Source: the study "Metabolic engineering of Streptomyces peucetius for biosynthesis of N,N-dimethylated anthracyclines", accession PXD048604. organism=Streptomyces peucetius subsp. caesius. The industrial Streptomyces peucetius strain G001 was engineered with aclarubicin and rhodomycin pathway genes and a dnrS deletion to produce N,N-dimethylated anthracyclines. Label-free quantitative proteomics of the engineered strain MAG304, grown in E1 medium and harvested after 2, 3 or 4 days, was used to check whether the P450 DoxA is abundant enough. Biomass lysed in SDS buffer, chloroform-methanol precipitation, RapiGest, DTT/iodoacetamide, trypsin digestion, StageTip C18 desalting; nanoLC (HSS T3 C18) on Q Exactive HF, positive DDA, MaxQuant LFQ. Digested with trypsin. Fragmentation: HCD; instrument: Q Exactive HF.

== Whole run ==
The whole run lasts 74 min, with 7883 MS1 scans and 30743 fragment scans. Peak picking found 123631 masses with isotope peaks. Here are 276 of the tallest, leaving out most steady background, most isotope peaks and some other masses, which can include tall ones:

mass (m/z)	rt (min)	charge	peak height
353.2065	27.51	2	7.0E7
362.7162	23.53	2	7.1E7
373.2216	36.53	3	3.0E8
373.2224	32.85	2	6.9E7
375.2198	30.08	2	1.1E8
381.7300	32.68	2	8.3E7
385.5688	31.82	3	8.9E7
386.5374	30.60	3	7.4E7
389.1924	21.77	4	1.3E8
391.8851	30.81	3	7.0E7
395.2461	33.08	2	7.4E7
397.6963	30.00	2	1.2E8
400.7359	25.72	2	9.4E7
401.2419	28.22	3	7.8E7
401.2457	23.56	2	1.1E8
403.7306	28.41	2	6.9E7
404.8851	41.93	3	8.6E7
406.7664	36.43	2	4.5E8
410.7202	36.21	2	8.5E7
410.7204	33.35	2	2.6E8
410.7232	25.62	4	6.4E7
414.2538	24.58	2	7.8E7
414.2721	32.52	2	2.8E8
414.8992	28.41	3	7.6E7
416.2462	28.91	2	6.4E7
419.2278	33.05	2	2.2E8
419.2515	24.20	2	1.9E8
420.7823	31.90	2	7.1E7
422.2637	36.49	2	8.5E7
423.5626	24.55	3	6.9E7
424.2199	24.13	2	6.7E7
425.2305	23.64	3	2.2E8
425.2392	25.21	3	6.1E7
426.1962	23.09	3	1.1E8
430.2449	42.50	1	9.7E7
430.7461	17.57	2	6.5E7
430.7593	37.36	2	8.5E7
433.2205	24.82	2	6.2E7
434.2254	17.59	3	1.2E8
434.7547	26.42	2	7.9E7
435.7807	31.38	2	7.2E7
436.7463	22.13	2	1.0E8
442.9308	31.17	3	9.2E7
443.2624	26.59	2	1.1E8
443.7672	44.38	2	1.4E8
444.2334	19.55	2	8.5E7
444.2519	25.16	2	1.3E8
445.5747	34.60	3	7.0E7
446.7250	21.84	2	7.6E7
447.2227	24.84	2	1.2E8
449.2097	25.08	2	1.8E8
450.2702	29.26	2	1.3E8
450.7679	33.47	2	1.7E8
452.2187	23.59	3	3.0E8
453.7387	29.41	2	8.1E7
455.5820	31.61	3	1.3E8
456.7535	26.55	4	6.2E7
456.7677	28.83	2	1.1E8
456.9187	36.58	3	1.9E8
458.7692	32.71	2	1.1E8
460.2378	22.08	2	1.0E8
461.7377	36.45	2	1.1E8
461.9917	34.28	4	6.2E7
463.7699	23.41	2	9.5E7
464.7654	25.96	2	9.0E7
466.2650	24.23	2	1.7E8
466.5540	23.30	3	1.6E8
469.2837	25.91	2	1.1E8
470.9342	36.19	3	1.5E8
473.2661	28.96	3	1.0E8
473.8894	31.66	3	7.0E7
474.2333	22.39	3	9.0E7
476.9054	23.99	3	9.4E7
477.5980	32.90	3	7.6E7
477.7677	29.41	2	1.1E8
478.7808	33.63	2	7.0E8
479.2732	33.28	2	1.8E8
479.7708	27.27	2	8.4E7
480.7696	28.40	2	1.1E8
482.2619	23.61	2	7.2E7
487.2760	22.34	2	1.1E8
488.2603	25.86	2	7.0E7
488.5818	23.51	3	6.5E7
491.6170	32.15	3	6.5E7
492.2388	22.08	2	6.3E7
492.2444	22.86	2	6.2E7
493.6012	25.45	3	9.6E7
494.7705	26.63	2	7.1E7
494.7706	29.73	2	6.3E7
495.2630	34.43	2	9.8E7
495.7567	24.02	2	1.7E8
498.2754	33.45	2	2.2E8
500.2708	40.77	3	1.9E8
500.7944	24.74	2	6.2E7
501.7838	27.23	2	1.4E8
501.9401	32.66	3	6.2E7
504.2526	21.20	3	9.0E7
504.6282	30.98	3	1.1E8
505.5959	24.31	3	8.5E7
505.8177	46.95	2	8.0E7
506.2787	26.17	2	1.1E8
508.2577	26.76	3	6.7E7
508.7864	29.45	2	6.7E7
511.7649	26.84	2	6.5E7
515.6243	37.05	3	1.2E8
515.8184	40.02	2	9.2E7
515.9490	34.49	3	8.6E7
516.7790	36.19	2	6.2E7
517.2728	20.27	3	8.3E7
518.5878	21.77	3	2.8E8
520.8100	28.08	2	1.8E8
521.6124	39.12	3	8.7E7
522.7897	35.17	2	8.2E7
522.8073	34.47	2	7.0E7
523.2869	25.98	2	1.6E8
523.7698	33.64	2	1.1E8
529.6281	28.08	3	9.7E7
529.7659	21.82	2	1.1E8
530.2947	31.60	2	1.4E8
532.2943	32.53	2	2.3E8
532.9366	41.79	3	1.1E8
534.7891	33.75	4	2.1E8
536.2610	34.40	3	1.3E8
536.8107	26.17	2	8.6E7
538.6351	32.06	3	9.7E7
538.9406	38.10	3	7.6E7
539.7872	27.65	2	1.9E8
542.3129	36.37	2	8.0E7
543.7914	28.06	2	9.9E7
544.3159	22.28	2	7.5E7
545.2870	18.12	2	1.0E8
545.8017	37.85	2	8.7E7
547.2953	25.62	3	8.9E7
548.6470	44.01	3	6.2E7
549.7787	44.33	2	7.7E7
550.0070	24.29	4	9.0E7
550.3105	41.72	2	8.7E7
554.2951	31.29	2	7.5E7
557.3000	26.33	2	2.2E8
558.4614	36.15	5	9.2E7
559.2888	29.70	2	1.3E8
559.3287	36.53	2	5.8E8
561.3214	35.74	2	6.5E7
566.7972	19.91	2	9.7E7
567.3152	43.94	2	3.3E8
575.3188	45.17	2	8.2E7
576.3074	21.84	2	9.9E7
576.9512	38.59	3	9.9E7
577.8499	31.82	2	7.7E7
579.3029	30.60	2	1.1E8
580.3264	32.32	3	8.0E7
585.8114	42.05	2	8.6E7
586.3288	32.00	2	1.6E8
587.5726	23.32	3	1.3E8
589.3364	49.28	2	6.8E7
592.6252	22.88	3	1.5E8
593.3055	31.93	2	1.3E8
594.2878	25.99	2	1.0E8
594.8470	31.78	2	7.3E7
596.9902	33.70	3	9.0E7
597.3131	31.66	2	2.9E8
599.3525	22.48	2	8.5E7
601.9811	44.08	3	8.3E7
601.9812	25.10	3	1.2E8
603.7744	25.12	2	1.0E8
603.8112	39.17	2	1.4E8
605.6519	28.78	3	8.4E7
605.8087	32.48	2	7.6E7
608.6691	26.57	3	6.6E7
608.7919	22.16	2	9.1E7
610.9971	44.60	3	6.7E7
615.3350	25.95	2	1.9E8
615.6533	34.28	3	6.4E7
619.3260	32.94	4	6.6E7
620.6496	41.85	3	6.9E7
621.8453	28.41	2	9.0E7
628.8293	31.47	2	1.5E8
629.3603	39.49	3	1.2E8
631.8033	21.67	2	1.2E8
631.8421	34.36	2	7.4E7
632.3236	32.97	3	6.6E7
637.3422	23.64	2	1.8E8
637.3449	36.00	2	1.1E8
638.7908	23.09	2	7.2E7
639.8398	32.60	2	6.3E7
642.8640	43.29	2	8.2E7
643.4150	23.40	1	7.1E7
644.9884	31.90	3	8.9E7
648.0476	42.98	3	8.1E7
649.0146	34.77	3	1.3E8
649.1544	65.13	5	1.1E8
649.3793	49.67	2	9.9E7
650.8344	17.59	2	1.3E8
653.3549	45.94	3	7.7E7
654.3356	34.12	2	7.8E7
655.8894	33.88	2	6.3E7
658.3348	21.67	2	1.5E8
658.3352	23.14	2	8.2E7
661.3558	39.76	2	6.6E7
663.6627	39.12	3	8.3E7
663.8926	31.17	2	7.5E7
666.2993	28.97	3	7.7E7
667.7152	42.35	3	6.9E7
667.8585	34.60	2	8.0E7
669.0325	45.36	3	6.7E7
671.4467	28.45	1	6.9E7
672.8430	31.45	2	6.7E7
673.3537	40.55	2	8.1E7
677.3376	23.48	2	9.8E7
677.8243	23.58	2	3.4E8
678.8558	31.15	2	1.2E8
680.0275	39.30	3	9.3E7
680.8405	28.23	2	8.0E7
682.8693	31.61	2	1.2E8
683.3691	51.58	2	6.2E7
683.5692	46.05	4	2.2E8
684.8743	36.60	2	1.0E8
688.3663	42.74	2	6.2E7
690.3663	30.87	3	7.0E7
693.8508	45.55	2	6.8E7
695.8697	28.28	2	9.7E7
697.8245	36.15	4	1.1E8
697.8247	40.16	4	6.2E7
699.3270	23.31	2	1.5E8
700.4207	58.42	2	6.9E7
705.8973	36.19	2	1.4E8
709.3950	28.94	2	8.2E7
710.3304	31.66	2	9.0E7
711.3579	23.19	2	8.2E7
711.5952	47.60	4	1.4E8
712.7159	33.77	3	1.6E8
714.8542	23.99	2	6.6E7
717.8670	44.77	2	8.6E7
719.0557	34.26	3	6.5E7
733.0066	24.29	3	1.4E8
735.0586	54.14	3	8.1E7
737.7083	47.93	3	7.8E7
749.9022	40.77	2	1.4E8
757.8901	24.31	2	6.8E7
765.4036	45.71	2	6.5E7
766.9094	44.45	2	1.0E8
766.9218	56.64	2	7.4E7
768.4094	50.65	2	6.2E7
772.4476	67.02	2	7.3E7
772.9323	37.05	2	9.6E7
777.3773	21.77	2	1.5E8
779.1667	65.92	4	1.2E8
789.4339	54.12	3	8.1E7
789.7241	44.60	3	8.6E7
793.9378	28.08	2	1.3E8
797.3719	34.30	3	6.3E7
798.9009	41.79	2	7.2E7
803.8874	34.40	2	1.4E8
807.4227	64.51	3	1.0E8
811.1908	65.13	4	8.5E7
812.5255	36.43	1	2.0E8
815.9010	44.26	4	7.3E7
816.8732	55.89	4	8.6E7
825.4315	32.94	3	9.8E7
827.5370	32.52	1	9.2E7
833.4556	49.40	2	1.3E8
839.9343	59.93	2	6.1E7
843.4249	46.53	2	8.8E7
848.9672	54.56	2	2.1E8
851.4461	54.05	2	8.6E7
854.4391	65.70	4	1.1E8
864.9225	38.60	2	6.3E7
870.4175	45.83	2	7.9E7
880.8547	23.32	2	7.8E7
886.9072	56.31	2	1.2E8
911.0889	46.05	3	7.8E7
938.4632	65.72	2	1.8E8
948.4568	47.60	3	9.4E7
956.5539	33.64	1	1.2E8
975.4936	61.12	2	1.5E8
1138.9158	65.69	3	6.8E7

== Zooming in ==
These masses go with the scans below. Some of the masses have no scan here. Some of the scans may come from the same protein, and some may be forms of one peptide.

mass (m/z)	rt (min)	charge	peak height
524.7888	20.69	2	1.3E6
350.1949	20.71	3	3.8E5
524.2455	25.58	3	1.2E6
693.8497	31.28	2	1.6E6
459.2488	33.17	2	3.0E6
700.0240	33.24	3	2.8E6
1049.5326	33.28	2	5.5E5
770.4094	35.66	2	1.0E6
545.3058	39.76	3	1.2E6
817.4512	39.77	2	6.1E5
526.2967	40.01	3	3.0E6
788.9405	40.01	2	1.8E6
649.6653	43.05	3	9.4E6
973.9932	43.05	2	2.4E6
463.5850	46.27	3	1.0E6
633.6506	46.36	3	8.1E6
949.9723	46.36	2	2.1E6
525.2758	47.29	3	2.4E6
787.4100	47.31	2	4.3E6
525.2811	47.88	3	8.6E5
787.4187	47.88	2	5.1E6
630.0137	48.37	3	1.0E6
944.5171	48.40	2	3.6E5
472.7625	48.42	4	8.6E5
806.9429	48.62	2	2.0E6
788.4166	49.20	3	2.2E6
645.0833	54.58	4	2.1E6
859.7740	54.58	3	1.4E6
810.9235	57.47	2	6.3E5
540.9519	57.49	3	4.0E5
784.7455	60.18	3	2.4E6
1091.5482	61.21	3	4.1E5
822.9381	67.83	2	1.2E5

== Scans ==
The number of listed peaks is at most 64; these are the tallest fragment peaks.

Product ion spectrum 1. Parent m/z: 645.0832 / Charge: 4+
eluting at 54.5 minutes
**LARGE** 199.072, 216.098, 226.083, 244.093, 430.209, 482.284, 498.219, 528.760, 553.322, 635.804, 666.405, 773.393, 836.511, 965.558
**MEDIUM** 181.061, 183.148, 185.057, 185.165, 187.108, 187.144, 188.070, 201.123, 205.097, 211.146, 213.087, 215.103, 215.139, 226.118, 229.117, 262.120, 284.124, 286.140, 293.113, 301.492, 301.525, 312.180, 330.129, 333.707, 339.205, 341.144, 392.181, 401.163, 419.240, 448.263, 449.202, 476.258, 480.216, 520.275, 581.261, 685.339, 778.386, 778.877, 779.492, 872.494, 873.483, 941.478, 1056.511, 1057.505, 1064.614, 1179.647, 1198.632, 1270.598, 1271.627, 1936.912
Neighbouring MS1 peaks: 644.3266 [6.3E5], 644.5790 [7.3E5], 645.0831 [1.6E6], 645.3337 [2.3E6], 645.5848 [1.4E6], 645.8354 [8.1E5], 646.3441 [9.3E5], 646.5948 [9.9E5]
Labelled peaks:
183.148,internal PI-CO
187.108,internal DV-CO
201.123,internal VE-CO
211.146,internal PI
215.103,internal DV
216.098,a2
226.083,b2-H2O
229.117,internal VE
244.093,b2
284.124,internal PAD
286.140,internal ADV
312.180,y2
330.129,internal DVD
333.707,y6²⁺
339.205,internal PIQ
341.144,b3
482.284,y4
498.219,internal PADVD
553.322,y5
581.261,internal PAEPAD
666.405,y6
779.492,y7
836.511,y8
965.558,y9
1064.614,y10
1179.647,y11
Top hit: NEPIQHPAEPADVDVEGILAGIHR [90%]

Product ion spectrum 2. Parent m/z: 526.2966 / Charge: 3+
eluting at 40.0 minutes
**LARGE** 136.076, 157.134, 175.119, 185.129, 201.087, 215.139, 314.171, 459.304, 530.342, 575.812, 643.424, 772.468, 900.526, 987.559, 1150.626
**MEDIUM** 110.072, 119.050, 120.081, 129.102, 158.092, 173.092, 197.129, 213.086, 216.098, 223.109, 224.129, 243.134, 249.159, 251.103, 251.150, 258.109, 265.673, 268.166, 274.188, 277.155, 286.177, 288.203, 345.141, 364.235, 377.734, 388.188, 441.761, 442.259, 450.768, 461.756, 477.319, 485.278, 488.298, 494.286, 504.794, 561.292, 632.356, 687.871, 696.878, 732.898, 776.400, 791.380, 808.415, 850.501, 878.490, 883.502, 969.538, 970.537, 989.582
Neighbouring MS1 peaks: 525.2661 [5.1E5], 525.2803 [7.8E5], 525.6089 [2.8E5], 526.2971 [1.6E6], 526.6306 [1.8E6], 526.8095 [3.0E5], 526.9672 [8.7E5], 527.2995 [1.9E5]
Labelled peaks:
136.076,imm. Y
157.134,a2
158.092,y1-NH3
173.092,internal AE-CO
175.119,y1
185.129,b2
201.087,internal AE
215.139,internal EL-CO
216.098,internal SQ
223.109,internal YS-CO
243.134,internal EL
249.159,internal LY-CO
251.103,internal YS
258.109,internal QE
265.673,y5²⁺
274.188,y2
277.155,internal LY
286.177,a3
314.171,b3
345.141,internal SQE
377.734,y7-H2O²⁺
441.761,y8-H2O²⁺
450.768,y8²⁺
459.304,y4
485.278,y9-H2O²⁺
494.286,y9²⁺
530.342,y5
575.812,y10²⁺
632.356,y11²⁺
643.424,y6
687.871,y12-H2O²⁺
696.878,y12²⁺
772.468,y7
883.502,y8-NH3
900.526,y8
969.538,y9-H2O
970.537,y9-NH3
987.559,y9
1150.626,y10
Top hit: LAELYSQELAGKVR [99%]

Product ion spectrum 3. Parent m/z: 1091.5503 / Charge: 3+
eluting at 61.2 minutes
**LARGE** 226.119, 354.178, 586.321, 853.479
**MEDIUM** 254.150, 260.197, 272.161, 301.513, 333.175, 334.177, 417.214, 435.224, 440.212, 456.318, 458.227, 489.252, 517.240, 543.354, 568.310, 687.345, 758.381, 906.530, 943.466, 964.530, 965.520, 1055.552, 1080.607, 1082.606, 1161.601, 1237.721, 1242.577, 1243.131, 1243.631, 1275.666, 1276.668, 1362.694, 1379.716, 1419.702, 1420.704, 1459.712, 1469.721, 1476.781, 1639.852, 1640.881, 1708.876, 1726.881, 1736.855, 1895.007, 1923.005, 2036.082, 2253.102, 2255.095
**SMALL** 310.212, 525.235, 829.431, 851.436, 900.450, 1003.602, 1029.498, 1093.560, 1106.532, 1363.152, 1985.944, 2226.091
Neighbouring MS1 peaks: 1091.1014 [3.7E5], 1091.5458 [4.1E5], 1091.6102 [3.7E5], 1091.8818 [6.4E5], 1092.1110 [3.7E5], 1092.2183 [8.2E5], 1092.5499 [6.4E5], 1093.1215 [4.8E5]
Labelled peaks:
254.150,internal PGV
272.161,internal GLT
333.175,y3
334.177,b3
354.178,internal PQQ
417.214,b4-H2O
435.224,b4
440.212,internal DNLP
517.240,internal PQQY
568.310,y6-H2O
586.321,y6
853.479,y9
1055.552,y21²⁺
1080.607,y11
1161.601,y23²⁺
1243.131,y24²⁺
1243.631,y24²⁺+i
1362.694,y14-NH3
1379.716,y14
1419.702,y27²⁺
Top hit: YGLTPQQYPDFAALRGDPSDNLPGIPGVGEK [90%]

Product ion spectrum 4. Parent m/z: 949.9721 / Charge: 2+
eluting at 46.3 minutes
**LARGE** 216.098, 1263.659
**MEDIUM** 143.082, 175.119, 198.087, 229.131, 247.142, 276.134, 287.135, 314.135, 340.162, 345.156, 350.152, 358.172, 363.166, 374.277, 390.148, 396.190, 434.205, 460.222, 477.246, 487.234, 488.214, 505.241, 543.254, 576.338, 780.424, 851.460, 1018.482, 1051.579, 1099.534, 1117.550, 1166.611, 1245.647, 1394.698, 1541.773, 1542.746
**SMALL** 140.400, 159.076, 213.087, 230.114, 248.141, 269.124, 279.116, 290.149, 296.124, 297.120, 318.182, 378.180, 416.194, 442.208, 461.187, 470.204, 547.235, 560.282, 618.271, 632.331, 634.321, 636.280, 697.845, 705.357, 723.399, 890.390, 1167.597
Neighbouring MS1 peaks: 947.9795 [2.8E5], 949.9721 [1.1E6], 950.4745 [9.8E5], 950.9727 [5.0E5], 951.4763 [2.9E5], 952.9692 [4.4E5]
Labelled peaks:
143.082,b2
159.076,internal AS
198.087,internal SQ-H2O
213.087,internal PD
216.098,internal SQ
230.114,b3
248.141,internal QF-CO
269.124,internal ASQ-H2O
276.134,internal QF
279.116,internal FM
287.135,internal ASQ
296.124,internal PDT-H2O
314.135,internal PDT
340.162,b4-H2O
345.156,internal SQF-H2O
358.172,b4
363.166,internal SQF
374.277,y3
434.205,internal ASQF
477.246,a5
487.234,b5-H2O
488.214,b5-NH3
505.241,b5
576.338,y5
618.271,b6-H2O
632.331,y12²⁺
636.280,b6
697.845,y13²⁺
723.399,y6
780.424,y7
851.460,y8
1051.579,y10
1166.611,y11
1245.647,y12-H2O
1263.659,y12
1394.698,y13
1541.773,y14
Top hit: AASQFMPDTVAGFSDKVK [99%]

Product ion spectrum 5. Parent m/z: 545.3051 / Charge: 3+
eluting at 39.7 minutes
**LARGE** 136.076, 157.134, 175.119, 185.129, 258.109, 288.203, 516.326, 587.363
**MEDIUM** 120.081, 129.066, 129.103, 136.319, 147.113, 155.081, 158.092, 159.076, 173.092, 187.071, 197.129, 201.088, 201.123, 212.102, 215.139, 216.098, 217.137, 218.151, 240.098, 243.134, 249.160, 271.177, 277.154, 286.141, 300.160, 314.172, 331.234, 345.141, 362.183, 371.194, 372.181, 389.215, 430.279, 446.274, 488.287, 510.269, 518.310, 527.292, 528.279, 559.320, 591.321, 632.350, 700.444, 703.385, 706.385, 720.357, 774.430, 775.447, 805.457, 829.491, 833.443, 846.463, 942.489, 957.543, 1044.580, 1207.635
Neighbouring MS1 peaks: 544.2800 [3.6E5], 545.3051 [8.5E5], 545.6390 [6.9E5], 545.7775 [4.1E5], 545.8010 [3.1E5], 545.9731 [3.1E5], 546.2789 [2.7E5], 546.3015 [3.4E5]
Against scan 2, this peptide measures about 57.03 Da heavier. The peaks in common include scan 2's b2, b3 and y1. Shifted by that mass: that scan's y4 to 516.326, y5 to 587.363, y6 to 700.444, y7 to 829.491, y8 to 957.543.
Labelled peaks:
136.076,imm. Y
157.134,a2
158.092,y1-NH3
175.119,y1
185.129,b2
314.172,b3
345.141,internal SQE
371.194,internal QEL
516.326,y4
587.363,y5
700.444,y6
829.491,y7
957.543,y8
1044.580,y9
1207.635,y10
Top hit: LAELYSQELAGK[+57.0215]VR [70%]; alternatively anything else [30%]

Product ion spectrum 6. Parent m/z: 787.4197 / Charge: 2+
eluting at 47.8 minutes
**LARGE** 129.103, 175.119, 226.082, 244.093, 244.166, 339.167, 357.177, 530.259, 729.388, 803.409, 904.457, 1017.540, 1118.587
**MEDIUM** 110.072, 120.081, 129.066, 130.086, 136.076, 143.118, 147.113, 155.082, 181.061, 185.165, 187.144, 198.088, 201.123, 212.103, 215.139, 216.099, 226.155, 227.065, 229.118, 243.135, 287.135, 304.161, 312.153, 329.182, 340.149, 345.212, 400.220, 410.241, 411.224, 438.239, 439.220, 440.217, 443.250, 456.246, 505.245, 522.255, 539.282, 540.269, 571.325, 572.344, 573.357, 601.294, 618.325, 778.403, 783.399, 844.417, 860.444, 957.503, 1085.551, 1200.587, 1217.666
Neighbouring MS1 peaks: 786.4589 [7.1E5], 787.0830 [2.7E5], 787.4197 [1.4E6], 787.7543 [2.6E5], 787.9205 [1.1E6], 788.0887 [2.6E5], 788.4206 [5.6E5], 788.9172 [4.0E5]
Labelled peaks:
129.103,y1-H2O
130.086,y1-NH3
147.113,y1
187.144,internal TL-CO
201.123,internal VT
215.139,internal TL
216.099,a2
226.082,b2-H2O
226.155,y2-H2O
227.065,b2-NH3
229.118,internal DL
244.093,b2
244.166,y2
287.135,internal TGQ
329.182,a3
339.167,b3-H2O
340.149,b3-NH3
345.212,y3
357.177,b3
400.220,internal LTGQ
438.239,b4-H2O
439.220,b4-NH3
456.246,b4
505.245,y4
539.282,b5-H2O
540.269,b5-NH3
618.325,y5
803.409,y7
904.457,y8
1017.540,y9
1118.587,y10
1217.666,y11
Top hit: QDLVTLTGQLC[+57.0215]TPK [99%]

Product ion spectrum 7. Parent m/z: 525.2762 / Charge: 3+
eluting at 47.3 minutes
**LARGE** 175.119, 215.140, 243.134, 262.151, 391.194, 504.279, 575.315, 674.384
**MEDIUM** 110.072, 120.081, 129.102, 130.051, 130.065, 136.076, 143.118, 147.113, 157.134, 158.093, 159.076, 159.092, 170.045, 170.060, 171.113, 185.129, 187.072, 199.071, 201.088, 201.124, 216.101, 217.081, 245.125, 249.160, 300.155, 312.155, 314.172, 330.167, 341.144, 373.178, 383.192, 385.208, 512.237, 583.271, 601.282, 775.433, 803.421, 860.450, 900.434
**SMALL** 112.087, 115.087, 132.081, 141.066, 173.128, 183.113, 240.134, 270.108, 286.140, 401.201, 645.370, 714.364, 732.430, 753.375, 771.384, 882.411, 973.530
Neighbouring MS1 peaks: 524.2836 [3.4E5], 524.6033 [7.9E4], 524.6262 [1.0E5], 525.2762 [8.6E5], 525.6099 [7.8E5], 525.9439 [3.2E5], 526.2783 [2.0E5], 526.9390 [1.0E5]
Labelled peaks:
112.087,imm. R-NH3
141.066,internal AS-H2O
143.118,internal LG-CO
157.134,internal AL-CO
158.093,y1-NH3
159.076,internal AS
171.113,internal LG
175.119,y1
185.129,internal AL
187.072,internal GE
199.071,internal SE-H2O
201.088,internal EA
215.140,a2
217.081,internal SE
243.134,b2
245.125,y2-NH3
262.151,y2
286.140,internal GEV
300.155,internal ELG
312.155,internal SEL-H2O
314.172,b3
330.167,internal SEL
373.178,y3-H2O
385.208,b4
391.194,y3
401.201,internal ASEL
504.279,y4
575.315,y5
583.271,b6-H2O
601.282,b6
674.384,y6
714.364,b7
753.375,b8-H2O
771.384,b8
803.421,y7
860.450,y8
882.411,b9-H2O
900.434,b9
973.530,y9
Top hit: LEAASELGEVALESR [99%]

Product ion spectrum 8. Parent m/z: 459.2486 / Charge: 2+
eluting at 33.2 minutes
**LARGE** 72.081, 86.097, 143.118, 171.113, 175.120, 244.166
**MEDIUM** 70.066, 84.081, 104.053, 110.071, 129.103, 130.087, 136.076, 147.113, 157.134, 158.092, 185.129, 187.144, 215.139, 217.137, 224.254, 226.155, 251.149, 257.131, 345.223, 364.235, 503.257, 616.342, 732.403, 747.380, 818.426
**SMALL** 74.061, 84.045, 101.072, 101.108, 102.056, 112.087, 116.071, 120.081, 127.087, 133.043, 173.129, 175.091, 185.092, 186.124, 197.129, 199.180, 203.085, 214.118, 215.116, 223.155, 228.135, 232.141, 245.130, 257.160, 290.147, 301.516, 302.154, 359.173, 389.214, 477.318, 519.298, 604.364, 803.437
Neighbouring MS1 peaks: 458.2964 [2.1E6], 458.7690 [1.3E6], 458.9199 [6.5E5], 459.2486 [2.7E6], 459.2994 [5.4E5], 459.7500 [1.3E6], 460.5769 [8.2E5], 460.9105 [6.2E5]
Labelled peaks:
72.081,imm. V
86.097,imm. L/I
104.053,imm. M
112.087,imm. R-NH3
143.118,a2
158.092,y1-NH3
171.113,b2
175.091,internal AM-CO
175.120,y1
186.124,internal NV-CO
203.085,internal AM
214.118,internal NV
228.135,internal LN
290.147,y2
302.154,b3
359.173,internal MLN
389.214,y3
503.257,y4
616.342,y5
747.380,y6
818.426,y7
Top hit: VAMLNVDR [99%]

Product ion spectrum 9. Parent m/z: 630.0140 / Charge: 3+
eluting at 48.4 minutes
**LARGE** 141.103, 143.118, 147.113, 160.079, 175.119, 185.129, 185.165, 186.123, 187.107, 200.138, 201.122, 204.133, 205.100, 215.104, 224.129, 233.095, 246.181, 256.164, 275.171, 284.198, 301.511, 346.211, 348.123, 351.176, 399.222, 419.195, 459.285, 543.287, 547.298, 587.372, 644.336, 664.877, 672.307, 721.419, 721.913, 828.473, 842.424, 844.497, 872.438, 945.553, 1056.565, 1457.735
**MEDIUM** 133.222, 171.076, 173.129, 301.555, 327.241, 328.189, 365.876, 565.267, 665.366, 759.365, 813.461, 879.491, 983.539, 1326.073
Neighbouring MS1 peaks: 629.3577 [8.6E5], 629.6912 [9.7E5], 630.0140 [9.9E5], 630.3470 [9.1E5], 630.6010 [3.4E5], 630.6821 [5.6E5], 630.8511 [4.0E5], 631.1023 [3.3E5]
Labelled peaks:
147.113,y1
186.123,y2-H2O
187.107,y2-NH3
204.133,y2
205.100,a2
233.095,b2
256.164,internal IAA
275.171,y3
284.198,internal VIA
346.211,y4
348.123,b3
399.222,internal DVIA
459.285,y5
664.877,y14²⁺
721.419,y15²⁺
828.473,y17²⁺
844.497,y9
Top hit: MTDVIAAVDKAKADIAAGK [99%]

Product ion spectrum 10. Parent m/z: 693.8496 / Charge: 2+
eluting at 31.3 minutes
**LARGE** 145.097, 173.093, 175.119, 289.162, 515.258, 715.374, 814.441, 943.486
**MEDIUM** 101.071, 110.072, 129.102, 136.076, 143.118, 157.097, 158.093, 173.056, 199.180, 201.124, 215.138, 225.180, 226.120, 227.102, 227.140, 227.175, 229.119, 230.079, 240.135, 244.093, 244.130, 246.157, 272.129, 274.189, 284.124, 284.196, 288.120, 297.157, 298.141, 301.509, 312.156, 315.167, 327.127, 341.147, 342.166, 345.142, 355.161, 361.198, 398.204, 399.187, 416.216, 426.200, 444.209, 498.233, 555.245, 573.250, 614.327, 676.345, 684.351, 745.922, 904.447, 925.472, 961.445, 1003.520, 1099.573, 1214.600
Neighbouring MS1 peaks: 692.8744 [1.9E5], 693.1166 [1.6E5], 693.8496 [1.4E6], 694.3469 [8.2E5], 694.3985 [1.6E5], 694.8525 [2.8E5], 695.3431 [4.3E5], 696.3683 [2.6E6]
Labelled peaks:
129.102,internal GV-CO
145.097,a2
157.097,internal GV
158.093,y1-NH3
173.056,internal DG
173.093,b2
175.119,y1
201.124,internal VT
227.102,internal PE
229.119,internal VE
244.093,internal EN
288.120,b3
289.162,y2
327.127,b4-H2O
341.147,internal PEN
345.142,b4
416.216,a5
426.200,b5-H2O
444.209,b5
498.233,y4-NH3
515.258,y4
555.245,b6-H2O
573.250,b6
614.327,y5
715.374,y6
814.441,y7
925.472,y8-H2O
943.486,y8
1099.573,y10
1214.600,y11
Top hit: TADGVEVTVPENR [99%]

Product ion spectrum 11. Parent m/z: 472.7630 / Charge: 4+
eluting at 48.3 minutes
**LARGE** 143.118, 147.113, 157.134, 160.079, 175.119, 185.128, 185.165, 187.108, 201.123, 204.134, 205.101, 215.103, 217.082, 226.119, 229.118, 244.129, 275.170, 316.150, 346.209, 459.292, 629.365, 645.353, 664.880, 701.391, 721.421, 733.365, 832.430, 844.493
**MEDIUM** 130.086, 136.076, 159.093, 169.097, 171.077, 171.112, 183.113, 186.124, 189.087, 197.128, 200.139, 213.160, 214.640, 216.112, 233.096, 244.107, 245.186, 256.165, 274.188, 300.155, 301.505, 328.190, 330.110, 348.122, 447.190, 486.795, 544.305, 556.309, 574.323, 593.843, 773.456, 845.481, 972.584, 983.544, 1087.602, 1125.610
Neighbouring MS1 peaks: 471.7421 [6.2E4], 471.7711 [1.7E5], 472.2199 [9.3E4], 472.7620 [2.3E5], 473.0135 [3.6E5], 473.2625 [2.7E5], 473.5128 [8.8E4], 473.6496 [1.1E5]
The same neutral mass as scan 9, in a different charge state and at about the same time. Recurring here: that scan's y1, y2, y3, y4, y5, y9, y14²⁺ and y15²⁺.
Labelled peaks:
130.086,y1-NH3
143.118,internal AV-CO
147.113,y1
157.134,internal IA-CO
171.112,internal AV
185.128,internal IA
185.165,internal VI-CO
186.124,y2-H2O
187.108,y2-NH3
189.087,internal TD-CO
200.139,internal KA
201.123,internal DI-CO
204.134,y2
205.101,a2
213.160,internal VI
215.103,internal DV
217.082,internal TD
229.118,internal DI
233.096,b2
244.129,internal DK
256.165,internal IAA
275.170,y3
300.155,internal ADI
316.150,internal TDV
330.110,b3-H2O
346.209,y4
348.122,b3
447.190,b4
459.292,y5
486.795,y10²⁺
544.305,y11²⁺
556.309,y6-H2O
574.323,y6
593.843,y12²⁺
629.365,y13²⁺
645.353,y7
664.880,y14²⁺
721.421,y15²⁺
773.456,y8
844.493,y9
972.584,y10
1087.602,y11
Top hit: MTDVIAAVDKAKADIAAGK [99%]

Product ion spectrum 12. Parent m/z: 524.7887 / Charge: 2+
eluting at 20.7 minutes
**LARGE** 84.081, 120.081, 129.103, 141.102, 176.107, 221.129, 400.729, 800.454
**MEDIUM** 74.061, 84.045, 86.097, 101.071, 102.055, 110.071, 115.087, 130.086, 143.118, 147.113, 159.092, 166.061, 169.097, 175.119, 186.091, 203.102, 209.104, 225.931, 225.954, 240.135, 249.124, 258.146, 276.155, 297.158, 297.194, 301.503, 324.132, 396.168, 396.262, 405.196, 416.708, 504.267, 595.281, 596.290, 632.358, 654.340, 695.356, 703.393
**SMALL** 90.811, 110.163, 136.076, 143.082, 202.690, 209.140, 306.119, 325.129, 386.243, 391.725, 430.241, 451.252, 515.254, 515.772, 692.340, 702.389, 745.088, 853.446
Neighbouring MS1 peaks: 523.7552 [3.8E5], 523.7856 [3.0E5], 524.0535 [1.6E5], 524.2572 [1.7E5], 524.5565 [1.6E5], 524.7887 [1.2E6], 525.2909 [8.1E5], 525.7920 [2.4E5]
Labelled peaks:
74.061,imm. T
84.045,imm. E-H2O
84.081,imm. K-NH3
102.055,imm. E
120.081,imm. F
129.103,y1-H2O
130.086,y1-NH3
141.102,internal PA-CO
147.113,y1
169.097,internal PA
221.129,a2
249.124,b2
258.146,y2-H2O
276.155,y2
297.194,internal PAK
391.725,y7-H2O²⁺
396.262,internal PAKV
400.729,y7²⁺
405.196,y3
451.252,y8²⁺
504.267,y4
632.358,y5
703.393,y6
800.454,y7
Top hit: FTPAKVEEK [99%]

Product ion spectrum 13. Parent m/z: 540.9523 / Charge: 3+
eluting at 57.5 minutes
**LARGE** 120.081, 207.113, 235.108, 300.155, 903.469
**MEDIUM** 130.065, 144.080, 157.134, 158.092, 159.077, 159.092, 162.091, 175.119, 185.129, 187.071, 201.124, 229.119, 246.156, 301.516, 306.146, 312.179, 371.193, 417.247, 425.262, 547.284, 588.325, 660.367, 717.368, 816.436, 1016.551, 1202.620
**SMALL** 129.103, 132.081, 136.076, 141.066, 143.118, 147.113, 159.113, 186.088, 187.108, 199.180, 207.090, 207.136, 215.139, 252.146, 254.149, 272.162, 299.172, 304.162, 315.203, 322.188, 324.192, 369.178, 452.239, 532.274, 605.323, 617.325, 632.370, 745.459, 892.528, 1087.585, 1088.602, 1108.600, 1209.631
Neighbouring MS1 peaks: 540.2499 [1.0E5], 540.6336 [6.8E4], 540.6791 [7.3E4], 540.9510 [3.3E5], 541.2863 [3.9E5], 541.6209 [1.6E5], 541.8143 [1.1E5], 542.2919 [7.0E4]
Labelled peaks:
120.081,imm. F
136.076,imm. Y
157.134,internal AL-CO
158.092,y1-NH3
159.077,internal DA-CO
159.113,internal SV-CO
175.119,y1
185.129,internal AL
187.071,internal DA
187.108,internal SV
201.124,internal LS
207.113,a2
229.119,internal LD
235.108,b2
254.149,internal ALS-H2O
272.162,internal ALS
300.155,internal ALD
306.146,b3
312.179,y2
371.193,internal ALDA
425.262,y3
452.239,y7²⁺
588.325,y4
717.368,y5
816.436,y6
903.469,y7
1016.551,y8
1087.585,y9
1202.620,y10
Top hit: SFALDALSVEYLHR [99%]

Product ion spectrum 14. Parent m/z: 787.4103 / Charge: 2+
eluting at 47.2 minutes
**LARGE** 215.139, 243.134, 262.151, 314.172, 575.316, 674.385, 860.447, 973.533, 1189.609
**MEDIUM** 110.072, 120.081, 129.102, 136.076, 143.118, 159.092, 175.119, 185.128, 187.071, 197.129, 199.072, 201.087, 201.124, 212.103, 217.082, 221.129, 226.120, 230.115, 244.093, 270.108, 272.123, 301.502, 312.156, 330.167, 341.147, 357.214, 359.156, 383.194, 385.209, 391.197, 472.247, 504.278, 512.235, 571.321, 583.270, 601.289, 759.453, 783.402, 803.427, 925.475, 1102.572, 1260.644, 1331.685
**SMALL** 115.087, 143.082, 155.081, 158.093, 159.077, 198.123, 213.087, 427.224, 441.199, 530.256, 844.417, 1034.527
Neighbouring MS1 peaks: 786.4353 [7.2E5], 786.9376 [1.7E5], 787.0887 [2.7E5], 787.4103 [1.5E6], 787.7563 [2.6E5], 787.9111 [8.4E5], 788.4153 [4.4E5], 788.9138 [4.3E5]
The same neutral mass as scan 7, at another charge and at about the same time. Recurring here: scan 7's y2, y3, y4, y5, y6, y7, y8 and y9.
Labelled peaks:
115.087,internal AA-CO
143.082,internal AA
158.093,y1-NH3
159.077,internal AS
175.119,y1
185.128,internal AL
187.071,internal GE
199.072,internal SE-H2O
201.087,internal EA
212.103,internal AAS-H2O
215.139,a2
217.082,internal SE
230.115,internal AAS
243.134,b2
262.151,y2
272.123,internal EAA
312.156,internal SEL-H2O
314.172,b3
330.167,internal SEL
357.214,a4
359.156,internal EAAS
385.209,b4
391.197,y3
504.278,y4
575.316,y5
583.270,b6-H2O
601.289,b6
674.385,y6
803.427,y7
860.447,y8
973.533,y9
1102.572,y10
1189.609,y11
1260.644,y12
1331.685,y13
Top hit: LEAASELGEVALESR [99%]

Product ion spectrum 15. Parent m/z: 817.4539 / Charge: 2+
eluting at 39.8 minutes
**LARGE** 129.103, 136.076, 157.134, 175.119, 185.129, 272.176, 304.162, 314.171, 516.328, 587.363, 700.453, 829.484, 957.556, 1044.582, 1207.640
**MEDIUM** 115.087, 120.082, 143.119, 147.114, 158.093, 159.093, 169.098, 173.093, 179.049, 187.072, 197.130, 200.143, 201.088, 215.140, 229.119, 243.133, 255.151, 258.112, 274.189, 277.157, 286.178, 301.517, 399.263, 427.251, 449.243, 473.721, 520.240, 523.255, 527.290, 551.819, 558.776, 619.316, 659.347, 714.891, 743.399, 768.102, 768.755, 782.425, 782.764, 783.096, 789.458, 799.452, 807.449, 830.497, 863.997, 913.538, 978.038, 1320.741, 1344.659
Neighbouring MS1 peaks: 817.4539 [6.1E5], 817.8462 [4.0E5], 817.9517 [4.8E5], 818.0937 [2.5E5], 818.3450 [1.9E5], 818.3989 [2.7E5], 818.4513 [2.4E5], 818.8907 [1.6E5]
Against scan 2, this peptide measures about 57.03 Da heavier. Recurring here: scan 2's b2, b3, y1 and y2. Shifted by that mass: scan 2's y4 to 516.328, y5 to 587.363, y6 to 700.453, y7 to 829.484, y8 to 957.556.
Labelled peaks:
136.076,imm. Y
157.134,a2
158.093,y1-NH3
173.093,internal AE-CO
175.119,y1
185.129,b2
201.088,internal AE
215.140,internal EL-CO
243.133,internal EL
258.112,internal QE
274.189,y2
277.157,internal LY
286.178,a3
314.171,b3
399.263,a4
427.251,b4
516.328,y4
587.363,y5
659.347,b6-H2O
700.453,y6
829.484,y7
957.556,y8
1044.582,y9
1207.640,y10
1320.741,y11
Top hit: LAELYSQELAGK[+57.0215]VR [75%]; alternatively anything else [25%]

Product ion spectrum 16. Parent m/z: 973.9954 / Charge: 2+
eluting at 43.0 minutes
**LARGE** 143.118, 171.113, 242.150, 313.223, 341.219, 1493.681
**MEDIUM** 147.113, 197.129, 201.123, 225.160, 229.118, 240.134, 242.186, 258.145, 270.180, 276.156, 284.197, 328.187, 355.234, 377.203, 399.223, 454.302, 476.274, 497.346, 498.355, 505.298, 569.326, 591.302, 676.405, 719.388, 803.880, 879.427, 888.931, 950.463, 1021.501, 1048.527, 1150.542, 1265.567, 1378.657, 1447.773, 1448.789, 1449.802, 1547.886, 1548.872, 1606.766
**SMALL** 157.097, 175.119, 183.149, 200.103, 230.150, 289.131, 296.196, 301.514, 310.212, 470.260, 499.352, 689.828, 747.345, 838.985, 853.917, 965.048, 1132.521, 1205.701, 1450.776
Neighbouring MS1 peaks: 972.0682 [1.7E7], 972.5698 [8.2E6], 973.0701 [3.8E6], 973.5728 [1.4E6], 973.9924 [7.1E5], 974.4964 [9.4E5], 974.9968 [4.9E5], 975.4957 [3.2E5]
Labelled peaks:
143.118,a2
147.113,y1
171.113,b2
201.123,internal TV
229.118,internal LD
242.150,b3
258.145,y2-H2O
270.180,internal VAV
276.156,y2
284.197,internal AVL
289.131,internal C[+57.0215]K
313.223,a4
328.187,internal VLD
341.219,b4
399.223,internal AVLD
454.302,b5
476.274,y4
569.326,b6
591.302,y5
689.828,y12²⁺
719.388,y6
747.345,y13²⁺
803.880,y14²⁺
879.427,y7
888.931,y16²⁺
950.463,y8
1021.501,y9
1132.521,y10-H2O
1150.542,y10
1265.567,y11
1378.657,y12
1493.681,y13
1606.766,y14
Top hit: AVAVLDLDEAAC[+57.0215]KDTVEK [85%]; alternatively AVAVIDLDEAAC[+57.0215]KDTVEK [15%]

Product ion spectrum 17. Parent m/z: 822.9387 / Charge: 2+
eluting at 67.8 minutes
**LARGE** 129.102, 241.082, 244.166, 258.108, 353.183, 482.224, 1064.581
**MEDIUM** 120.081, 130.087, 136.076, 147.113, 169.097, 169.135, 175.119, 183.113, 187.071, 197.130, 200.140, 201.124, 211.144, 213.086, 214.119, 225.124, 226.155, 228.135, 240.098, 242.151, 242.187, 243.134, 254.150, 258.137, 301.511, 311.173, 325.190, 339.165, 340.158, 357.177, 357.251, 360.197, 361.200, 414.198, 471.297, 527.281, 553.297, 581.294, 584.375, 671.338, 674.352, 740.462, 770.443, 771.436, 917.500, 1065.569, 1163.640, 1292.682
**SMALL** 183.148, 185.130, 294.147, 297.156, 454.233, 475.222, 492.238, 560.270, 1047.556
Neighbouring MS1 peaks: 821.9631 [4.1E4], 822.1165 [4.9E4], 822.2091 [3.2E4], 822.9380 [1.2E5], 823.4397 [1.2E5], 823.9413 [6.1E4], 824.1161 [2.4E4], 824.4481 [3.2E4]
Labelled peaks:
120.081,imm. F
129.102,y1-H2O
130.087,y1-NH3
147.113,y1
183.148,internal LP-CO
187.071,internal GE
197.130,a2
200.140,internal LN-CO
211.144,internal LP
225.124,b2
226.155,y2-H2O
228.135,internal LN
240.098,internal QE-H2O
242.151,internal LQ
243.134,internal EL
244.166,y2
258.108,internal QE
325.190,a3
339.165,internal QEV-H2O
353.183,b3
357.177,internal QEV
357.251,y3
414.198,internal GELN
454.233,a4
471.297,y4
482.224,b4
553.297,a5
581.294,b5
584.375,y5
770.443,y7
917.500,y8
1047.556,y9-NH3
1064.581,y9
1163.640,y10
1292.682,y11
Top hit: [-17.0265]-QLQEVFFGELNLPK [99%]

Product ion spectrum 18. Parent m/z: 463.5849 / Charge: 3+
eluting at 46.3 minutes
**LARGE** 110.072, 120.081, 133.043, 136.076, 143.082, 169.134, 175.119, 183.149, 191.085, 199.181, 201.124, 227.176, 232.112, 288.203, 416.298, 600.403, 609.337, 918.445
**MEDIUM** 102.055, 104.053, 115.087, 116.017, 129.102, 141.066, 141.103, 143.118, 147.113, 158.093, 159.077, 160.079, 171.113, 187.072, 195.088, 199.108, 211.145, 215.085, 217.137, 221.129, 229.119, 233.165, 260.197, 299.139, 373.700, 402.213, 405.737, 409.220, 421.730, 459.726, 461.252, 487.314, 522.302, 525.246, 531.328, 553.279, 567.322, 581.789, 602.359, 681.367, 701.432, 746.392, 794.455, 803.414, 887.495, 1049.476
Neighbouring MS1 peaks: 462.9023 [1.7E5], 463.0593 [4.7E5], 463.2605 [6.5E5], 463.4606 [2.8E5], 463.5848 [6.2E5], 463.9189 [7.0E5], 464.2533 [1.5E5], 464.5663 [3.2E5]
Labelled peaks:
104.053,imm. M
110.072,imm. H
136.076,imm. Y
158.093,y1-NH3
175.119,y1
199.181,a2
227.176,b2
373.700,y6²⁺
402.213,y7²⁺
409.220,y3
459.726,y8²⁺
522.302,y4
525.246,y9²⁺
581.789,y10²⁺
609.337,y5
746.392,y6
803.414,y7
918.445,y8
1049.476,y9
Top hit: LLLMDGHSLAYR [99%]

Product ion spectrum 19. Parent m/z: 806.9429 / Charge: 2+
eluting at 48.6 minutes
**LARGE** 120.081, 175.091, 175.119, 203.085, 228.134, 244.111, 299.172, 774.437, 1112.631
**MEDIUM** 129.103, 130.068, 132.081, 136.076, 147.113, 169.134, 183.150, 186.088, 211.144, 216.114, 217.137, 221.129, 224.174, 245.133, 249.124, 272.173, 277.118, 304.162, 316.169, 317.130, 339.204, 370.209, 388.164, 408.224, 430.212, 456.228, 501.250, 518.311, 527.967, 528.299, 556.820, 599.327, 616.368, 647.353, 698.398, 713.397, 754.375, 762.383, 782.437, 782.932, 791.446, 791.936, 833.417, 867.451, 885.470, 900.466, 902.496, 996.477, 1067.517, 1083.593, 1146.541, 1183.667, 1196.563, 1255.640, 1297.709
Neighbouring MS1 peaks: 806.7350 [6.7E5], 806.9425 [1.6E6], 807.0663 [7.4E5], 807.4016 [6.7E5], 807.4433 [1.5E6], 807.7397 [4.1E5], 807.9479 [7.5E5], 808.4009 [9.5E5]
Labelled peaks:
129.103,y1-H2O
147.113,y1
175.091,a2
203.085,b2
299.172,internal ALN
316.169,b3
339.204,internal PIQ
370.209,internal ALNA
430.212,b4
501.250,b5
528.299,y5-NH3
556.820,y11²⁺
616.368,y6
774.437,y8
885.470,y9-NH3
902.496,y9
1112.631,y11
1183.667,y12
1297.709,y13
Top hit: MALNAPIQGTAADIVK [99%]
Apparently also in the isolation window: AAFEEAYADEPFVR (2+), giving y1 175.119, y4 518.311, y5 647.353, y6 762.383, y7 833.417, y8 996.477, y9 1067.517, y10 1196.563

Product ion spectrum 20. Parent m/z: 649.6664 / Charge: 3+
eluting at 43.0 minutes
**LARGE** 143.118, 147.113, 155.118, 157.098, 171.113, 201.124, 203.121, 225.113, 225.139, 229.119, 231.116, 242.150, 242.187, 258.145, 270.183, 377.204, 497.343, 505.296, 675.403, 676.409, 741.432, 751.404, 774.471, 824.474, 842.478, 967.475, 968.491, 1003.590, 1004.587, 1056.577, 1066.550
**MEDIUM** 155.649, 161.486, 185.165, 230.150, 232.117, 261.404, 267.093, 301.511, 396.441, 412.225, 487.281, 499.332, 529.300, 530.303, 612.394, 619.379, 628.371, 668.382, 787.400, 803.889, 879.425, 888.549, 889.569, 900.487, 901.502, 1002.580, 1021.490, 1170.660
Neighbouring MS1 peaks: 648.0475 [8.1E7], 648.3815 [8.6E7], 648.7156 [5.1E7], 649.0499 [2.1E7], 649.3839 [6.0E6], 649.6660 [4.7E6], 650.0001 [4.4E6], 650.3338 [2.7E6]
Same neutral mass as scan 16, at another charge and at about the same time. The peaks in common include scan 16's b2, b3, y1, y7 and y14²⁺.
Labelled peaks:
143.118,a2
147.113,y1
171.113,b2
242.150,b3
258.145,y2-H2O
803.889,y14²⁺
879.425,y7
Top hit: AVAVLDLDEAAC[+57.0215]KDTVEK [75%]; alternatively AVAVIDLDEAAC[+57.0215]KDTVEK [10%]

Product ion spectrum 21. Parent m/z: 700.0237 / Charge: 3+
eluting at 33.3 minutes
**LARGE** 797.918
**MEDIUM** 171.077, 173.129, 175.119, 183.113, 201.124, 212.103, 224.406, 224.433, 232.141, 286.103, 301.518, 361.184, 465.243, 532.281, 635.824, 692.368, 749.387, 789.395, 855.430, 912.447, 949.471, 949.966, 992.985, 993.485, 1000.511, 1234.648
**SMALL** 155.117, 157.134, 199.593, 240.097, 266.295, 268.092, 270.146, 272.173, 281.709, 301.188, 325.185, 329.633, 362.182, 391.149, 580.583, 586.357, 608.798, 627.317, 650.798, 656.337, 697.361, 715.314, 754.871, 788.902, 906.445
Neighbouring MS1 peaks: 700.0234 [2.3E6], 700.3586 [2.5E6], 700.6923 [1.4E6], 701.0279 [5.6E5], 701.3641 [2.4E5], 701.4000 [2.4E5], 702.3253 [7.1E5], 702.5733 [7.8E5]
Labelled peaks:
173.129,a2
175.119,y1
183.113,b2-H2O
201.124,b2
212.103,internal PN
232.141,y2
270.146,b3-H2O
325.185,internal PNL
361.184,y3
465.243,y8²⁺
627.317,y11-NH3²⁺
635.824,y11²⁺
692.368,y12²⁺
715.314,b7
749.387,y13²⁺
788.902,y14-H2O²⁺
789.395,y14-NH3²⁺
797.918,y14²⁺
855.430,y15²⁺
912.447,y8-NH3
949.471,y17²⁺
949.966,y17²⁺+i
992.985,y18²⁺
993.485,y18²⁺+i
Top hit: LSSTDPNLQNVPVRTDEGR [99%]

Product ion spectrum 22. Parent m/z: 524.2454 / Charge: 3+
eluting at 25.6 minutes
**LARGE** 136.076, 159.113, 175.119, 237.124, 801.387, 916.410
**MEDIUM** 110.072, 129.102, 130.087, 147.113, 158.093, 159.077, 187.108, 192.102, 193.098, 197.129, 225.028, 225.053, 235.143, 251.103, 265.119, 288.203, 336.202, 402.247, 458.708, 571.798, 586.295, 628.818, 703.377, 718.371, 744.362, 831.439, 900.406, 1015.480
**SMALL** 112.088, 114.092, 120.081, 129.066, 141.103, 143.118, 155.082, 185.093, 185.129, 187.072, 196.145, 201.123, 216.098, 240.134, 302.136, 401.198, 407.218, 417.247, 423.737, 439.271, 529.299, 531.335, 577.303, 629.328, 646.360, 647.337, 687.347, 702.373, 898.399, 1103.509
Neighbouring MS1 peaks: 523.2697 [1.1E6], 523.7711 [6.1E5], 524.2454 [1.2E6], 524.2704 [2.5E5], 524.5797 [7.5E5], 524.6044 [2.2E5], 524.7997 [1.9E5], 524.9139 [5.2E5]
Labelled peaks: none made
Top hit: none found

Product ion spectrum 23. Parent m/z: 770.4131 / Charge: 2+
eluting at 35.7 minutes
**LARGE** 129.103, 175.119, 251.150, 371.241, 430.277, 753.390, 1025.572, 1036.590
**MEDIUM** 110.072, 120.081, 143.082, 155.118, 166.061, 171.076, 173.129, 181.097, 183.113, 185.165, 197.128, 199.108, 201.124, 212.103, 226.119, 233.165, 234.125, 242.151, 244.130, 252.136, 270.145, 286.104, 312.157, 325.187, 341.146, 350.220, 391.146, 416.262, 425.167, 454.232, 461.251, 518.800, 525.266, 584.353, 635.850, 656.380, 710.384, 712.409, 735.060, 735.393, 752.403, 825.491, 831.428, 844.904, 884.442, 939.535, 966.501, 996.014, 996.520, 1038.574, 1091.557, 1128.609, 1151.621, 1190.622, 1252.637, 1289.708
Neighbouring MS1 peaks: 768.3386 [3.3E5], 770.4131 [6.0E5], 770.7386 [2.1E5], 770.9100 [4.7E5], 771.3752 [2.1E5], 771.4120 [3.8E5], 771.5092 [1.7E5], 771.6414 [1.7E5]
Against scan 21, the neutral mass is about 558.24 Da lighter. Shared peaks include that scan's b2 and y1. Moved by the same mass, divided by the ion's charge: scan 21's y14²⁺ to 518.800 (y9²⁺ here).
Labelled peaks:
173.129,a2
175.119,y1
183.113,b2-H2O
201.124,b2
270.145,b3-H2O
325.187,internal PNL
371.241,y3
391.146,internal SSTD
518.800,y9²⁺
584.353,y5
712.409,y6
825.491,y7
939.535,y8
1036.590,y9
1151.621,y10
Top hit: LSSTDPNLQNVPVR [99%]

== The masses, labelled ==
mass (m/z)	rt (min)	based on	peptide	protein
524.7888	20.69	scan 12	FTPAKVEEK	polA
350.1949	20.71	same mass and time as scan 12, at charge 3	FTPAKVEEK	polA
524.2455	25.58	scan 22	unknown	-
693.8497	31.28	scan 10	TADGVEVTVPENR	-
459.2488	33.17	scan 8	VAMLNVDR	polA
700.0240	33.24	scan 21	LSSTDPNLQNVPVRTDEGR	polA
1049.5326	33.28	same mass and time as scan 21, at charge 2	LSSTDPNLQNVPVRTDEGR	polA
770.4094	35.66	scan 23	LSSTDPNLQNVPVR	polA
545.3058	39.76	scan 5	LAELYSQELAGK[+57.0215]VR (uncertain)	-
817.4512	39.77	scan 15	LAELYSQELAGK[+57.0215]VR (uncertain)	-
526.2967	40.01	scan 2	LAELYSQELAGKVR	-
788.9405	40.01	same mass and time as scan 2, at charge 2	LAELYSQELAGKVR	-
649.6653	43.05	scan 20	AVAVLDLDEAAC[+57.0215]KDTVEK (I or L uncertain)	fabG
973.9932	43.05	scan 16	AVAVLDLDEAAC[+57.0215]KDTVEK	fabG
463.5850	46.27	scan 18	LLLMDGHSLAYR	polA
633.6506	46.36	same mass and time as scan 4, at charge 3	AASQFMPDTVAGFSDKVK	-
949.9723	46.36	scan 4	AASQFMPDTVAGFSDKVK	-
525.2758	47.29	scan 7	LEAASELGEVALESR	-
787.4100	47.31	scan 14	LEAASELGEVALESR	-
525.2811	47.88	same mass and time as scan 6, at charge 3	QDLVTLTGQLC[+57.0215]TPK	-
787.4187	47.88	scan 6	QDLVTLTGQLC[+57.0215]TPK	-
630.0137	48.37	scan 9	MTDVIAAVDKAKADIAAGK	-
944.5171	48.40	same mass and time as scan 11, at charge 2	MTDVIAAVDKAKADIAAGK	-
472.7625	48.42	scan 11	MTDVIAAVDKAKADIAAGK	-
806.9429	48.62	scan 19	MALNAPIQGTAADIVK	polA
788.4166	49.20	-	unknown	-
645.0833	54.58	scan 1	NEPIQHPAEPADVDVEGILAGIHR	-
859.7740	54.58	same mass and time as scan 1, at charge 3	NEPIQHPAEPADVDVEGILAGIHR	-
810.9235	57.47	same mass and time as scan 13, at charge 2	SFALDALSVEYLHR	polA
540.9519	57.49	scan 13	SFALDALSVEYLHR	polA
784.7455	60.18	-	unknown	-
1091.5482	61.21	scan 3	YGLTPQQYPDFAALRGDPSDNLPGIPGVGEK	polA
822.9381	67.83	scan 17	[-17.0265]-QLQEVFFGELNLPK	polA

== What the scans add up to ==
- Scans 3, 8, 12, 13, 17, 18, 19, 21 and 23: 9 peptides of DNA polymerase I (polA, A0ABY6I3S5). These scans cover residues 16-27, 173-212, 435-448, 558-571, 641-659 and 815-838 of its 902 residues.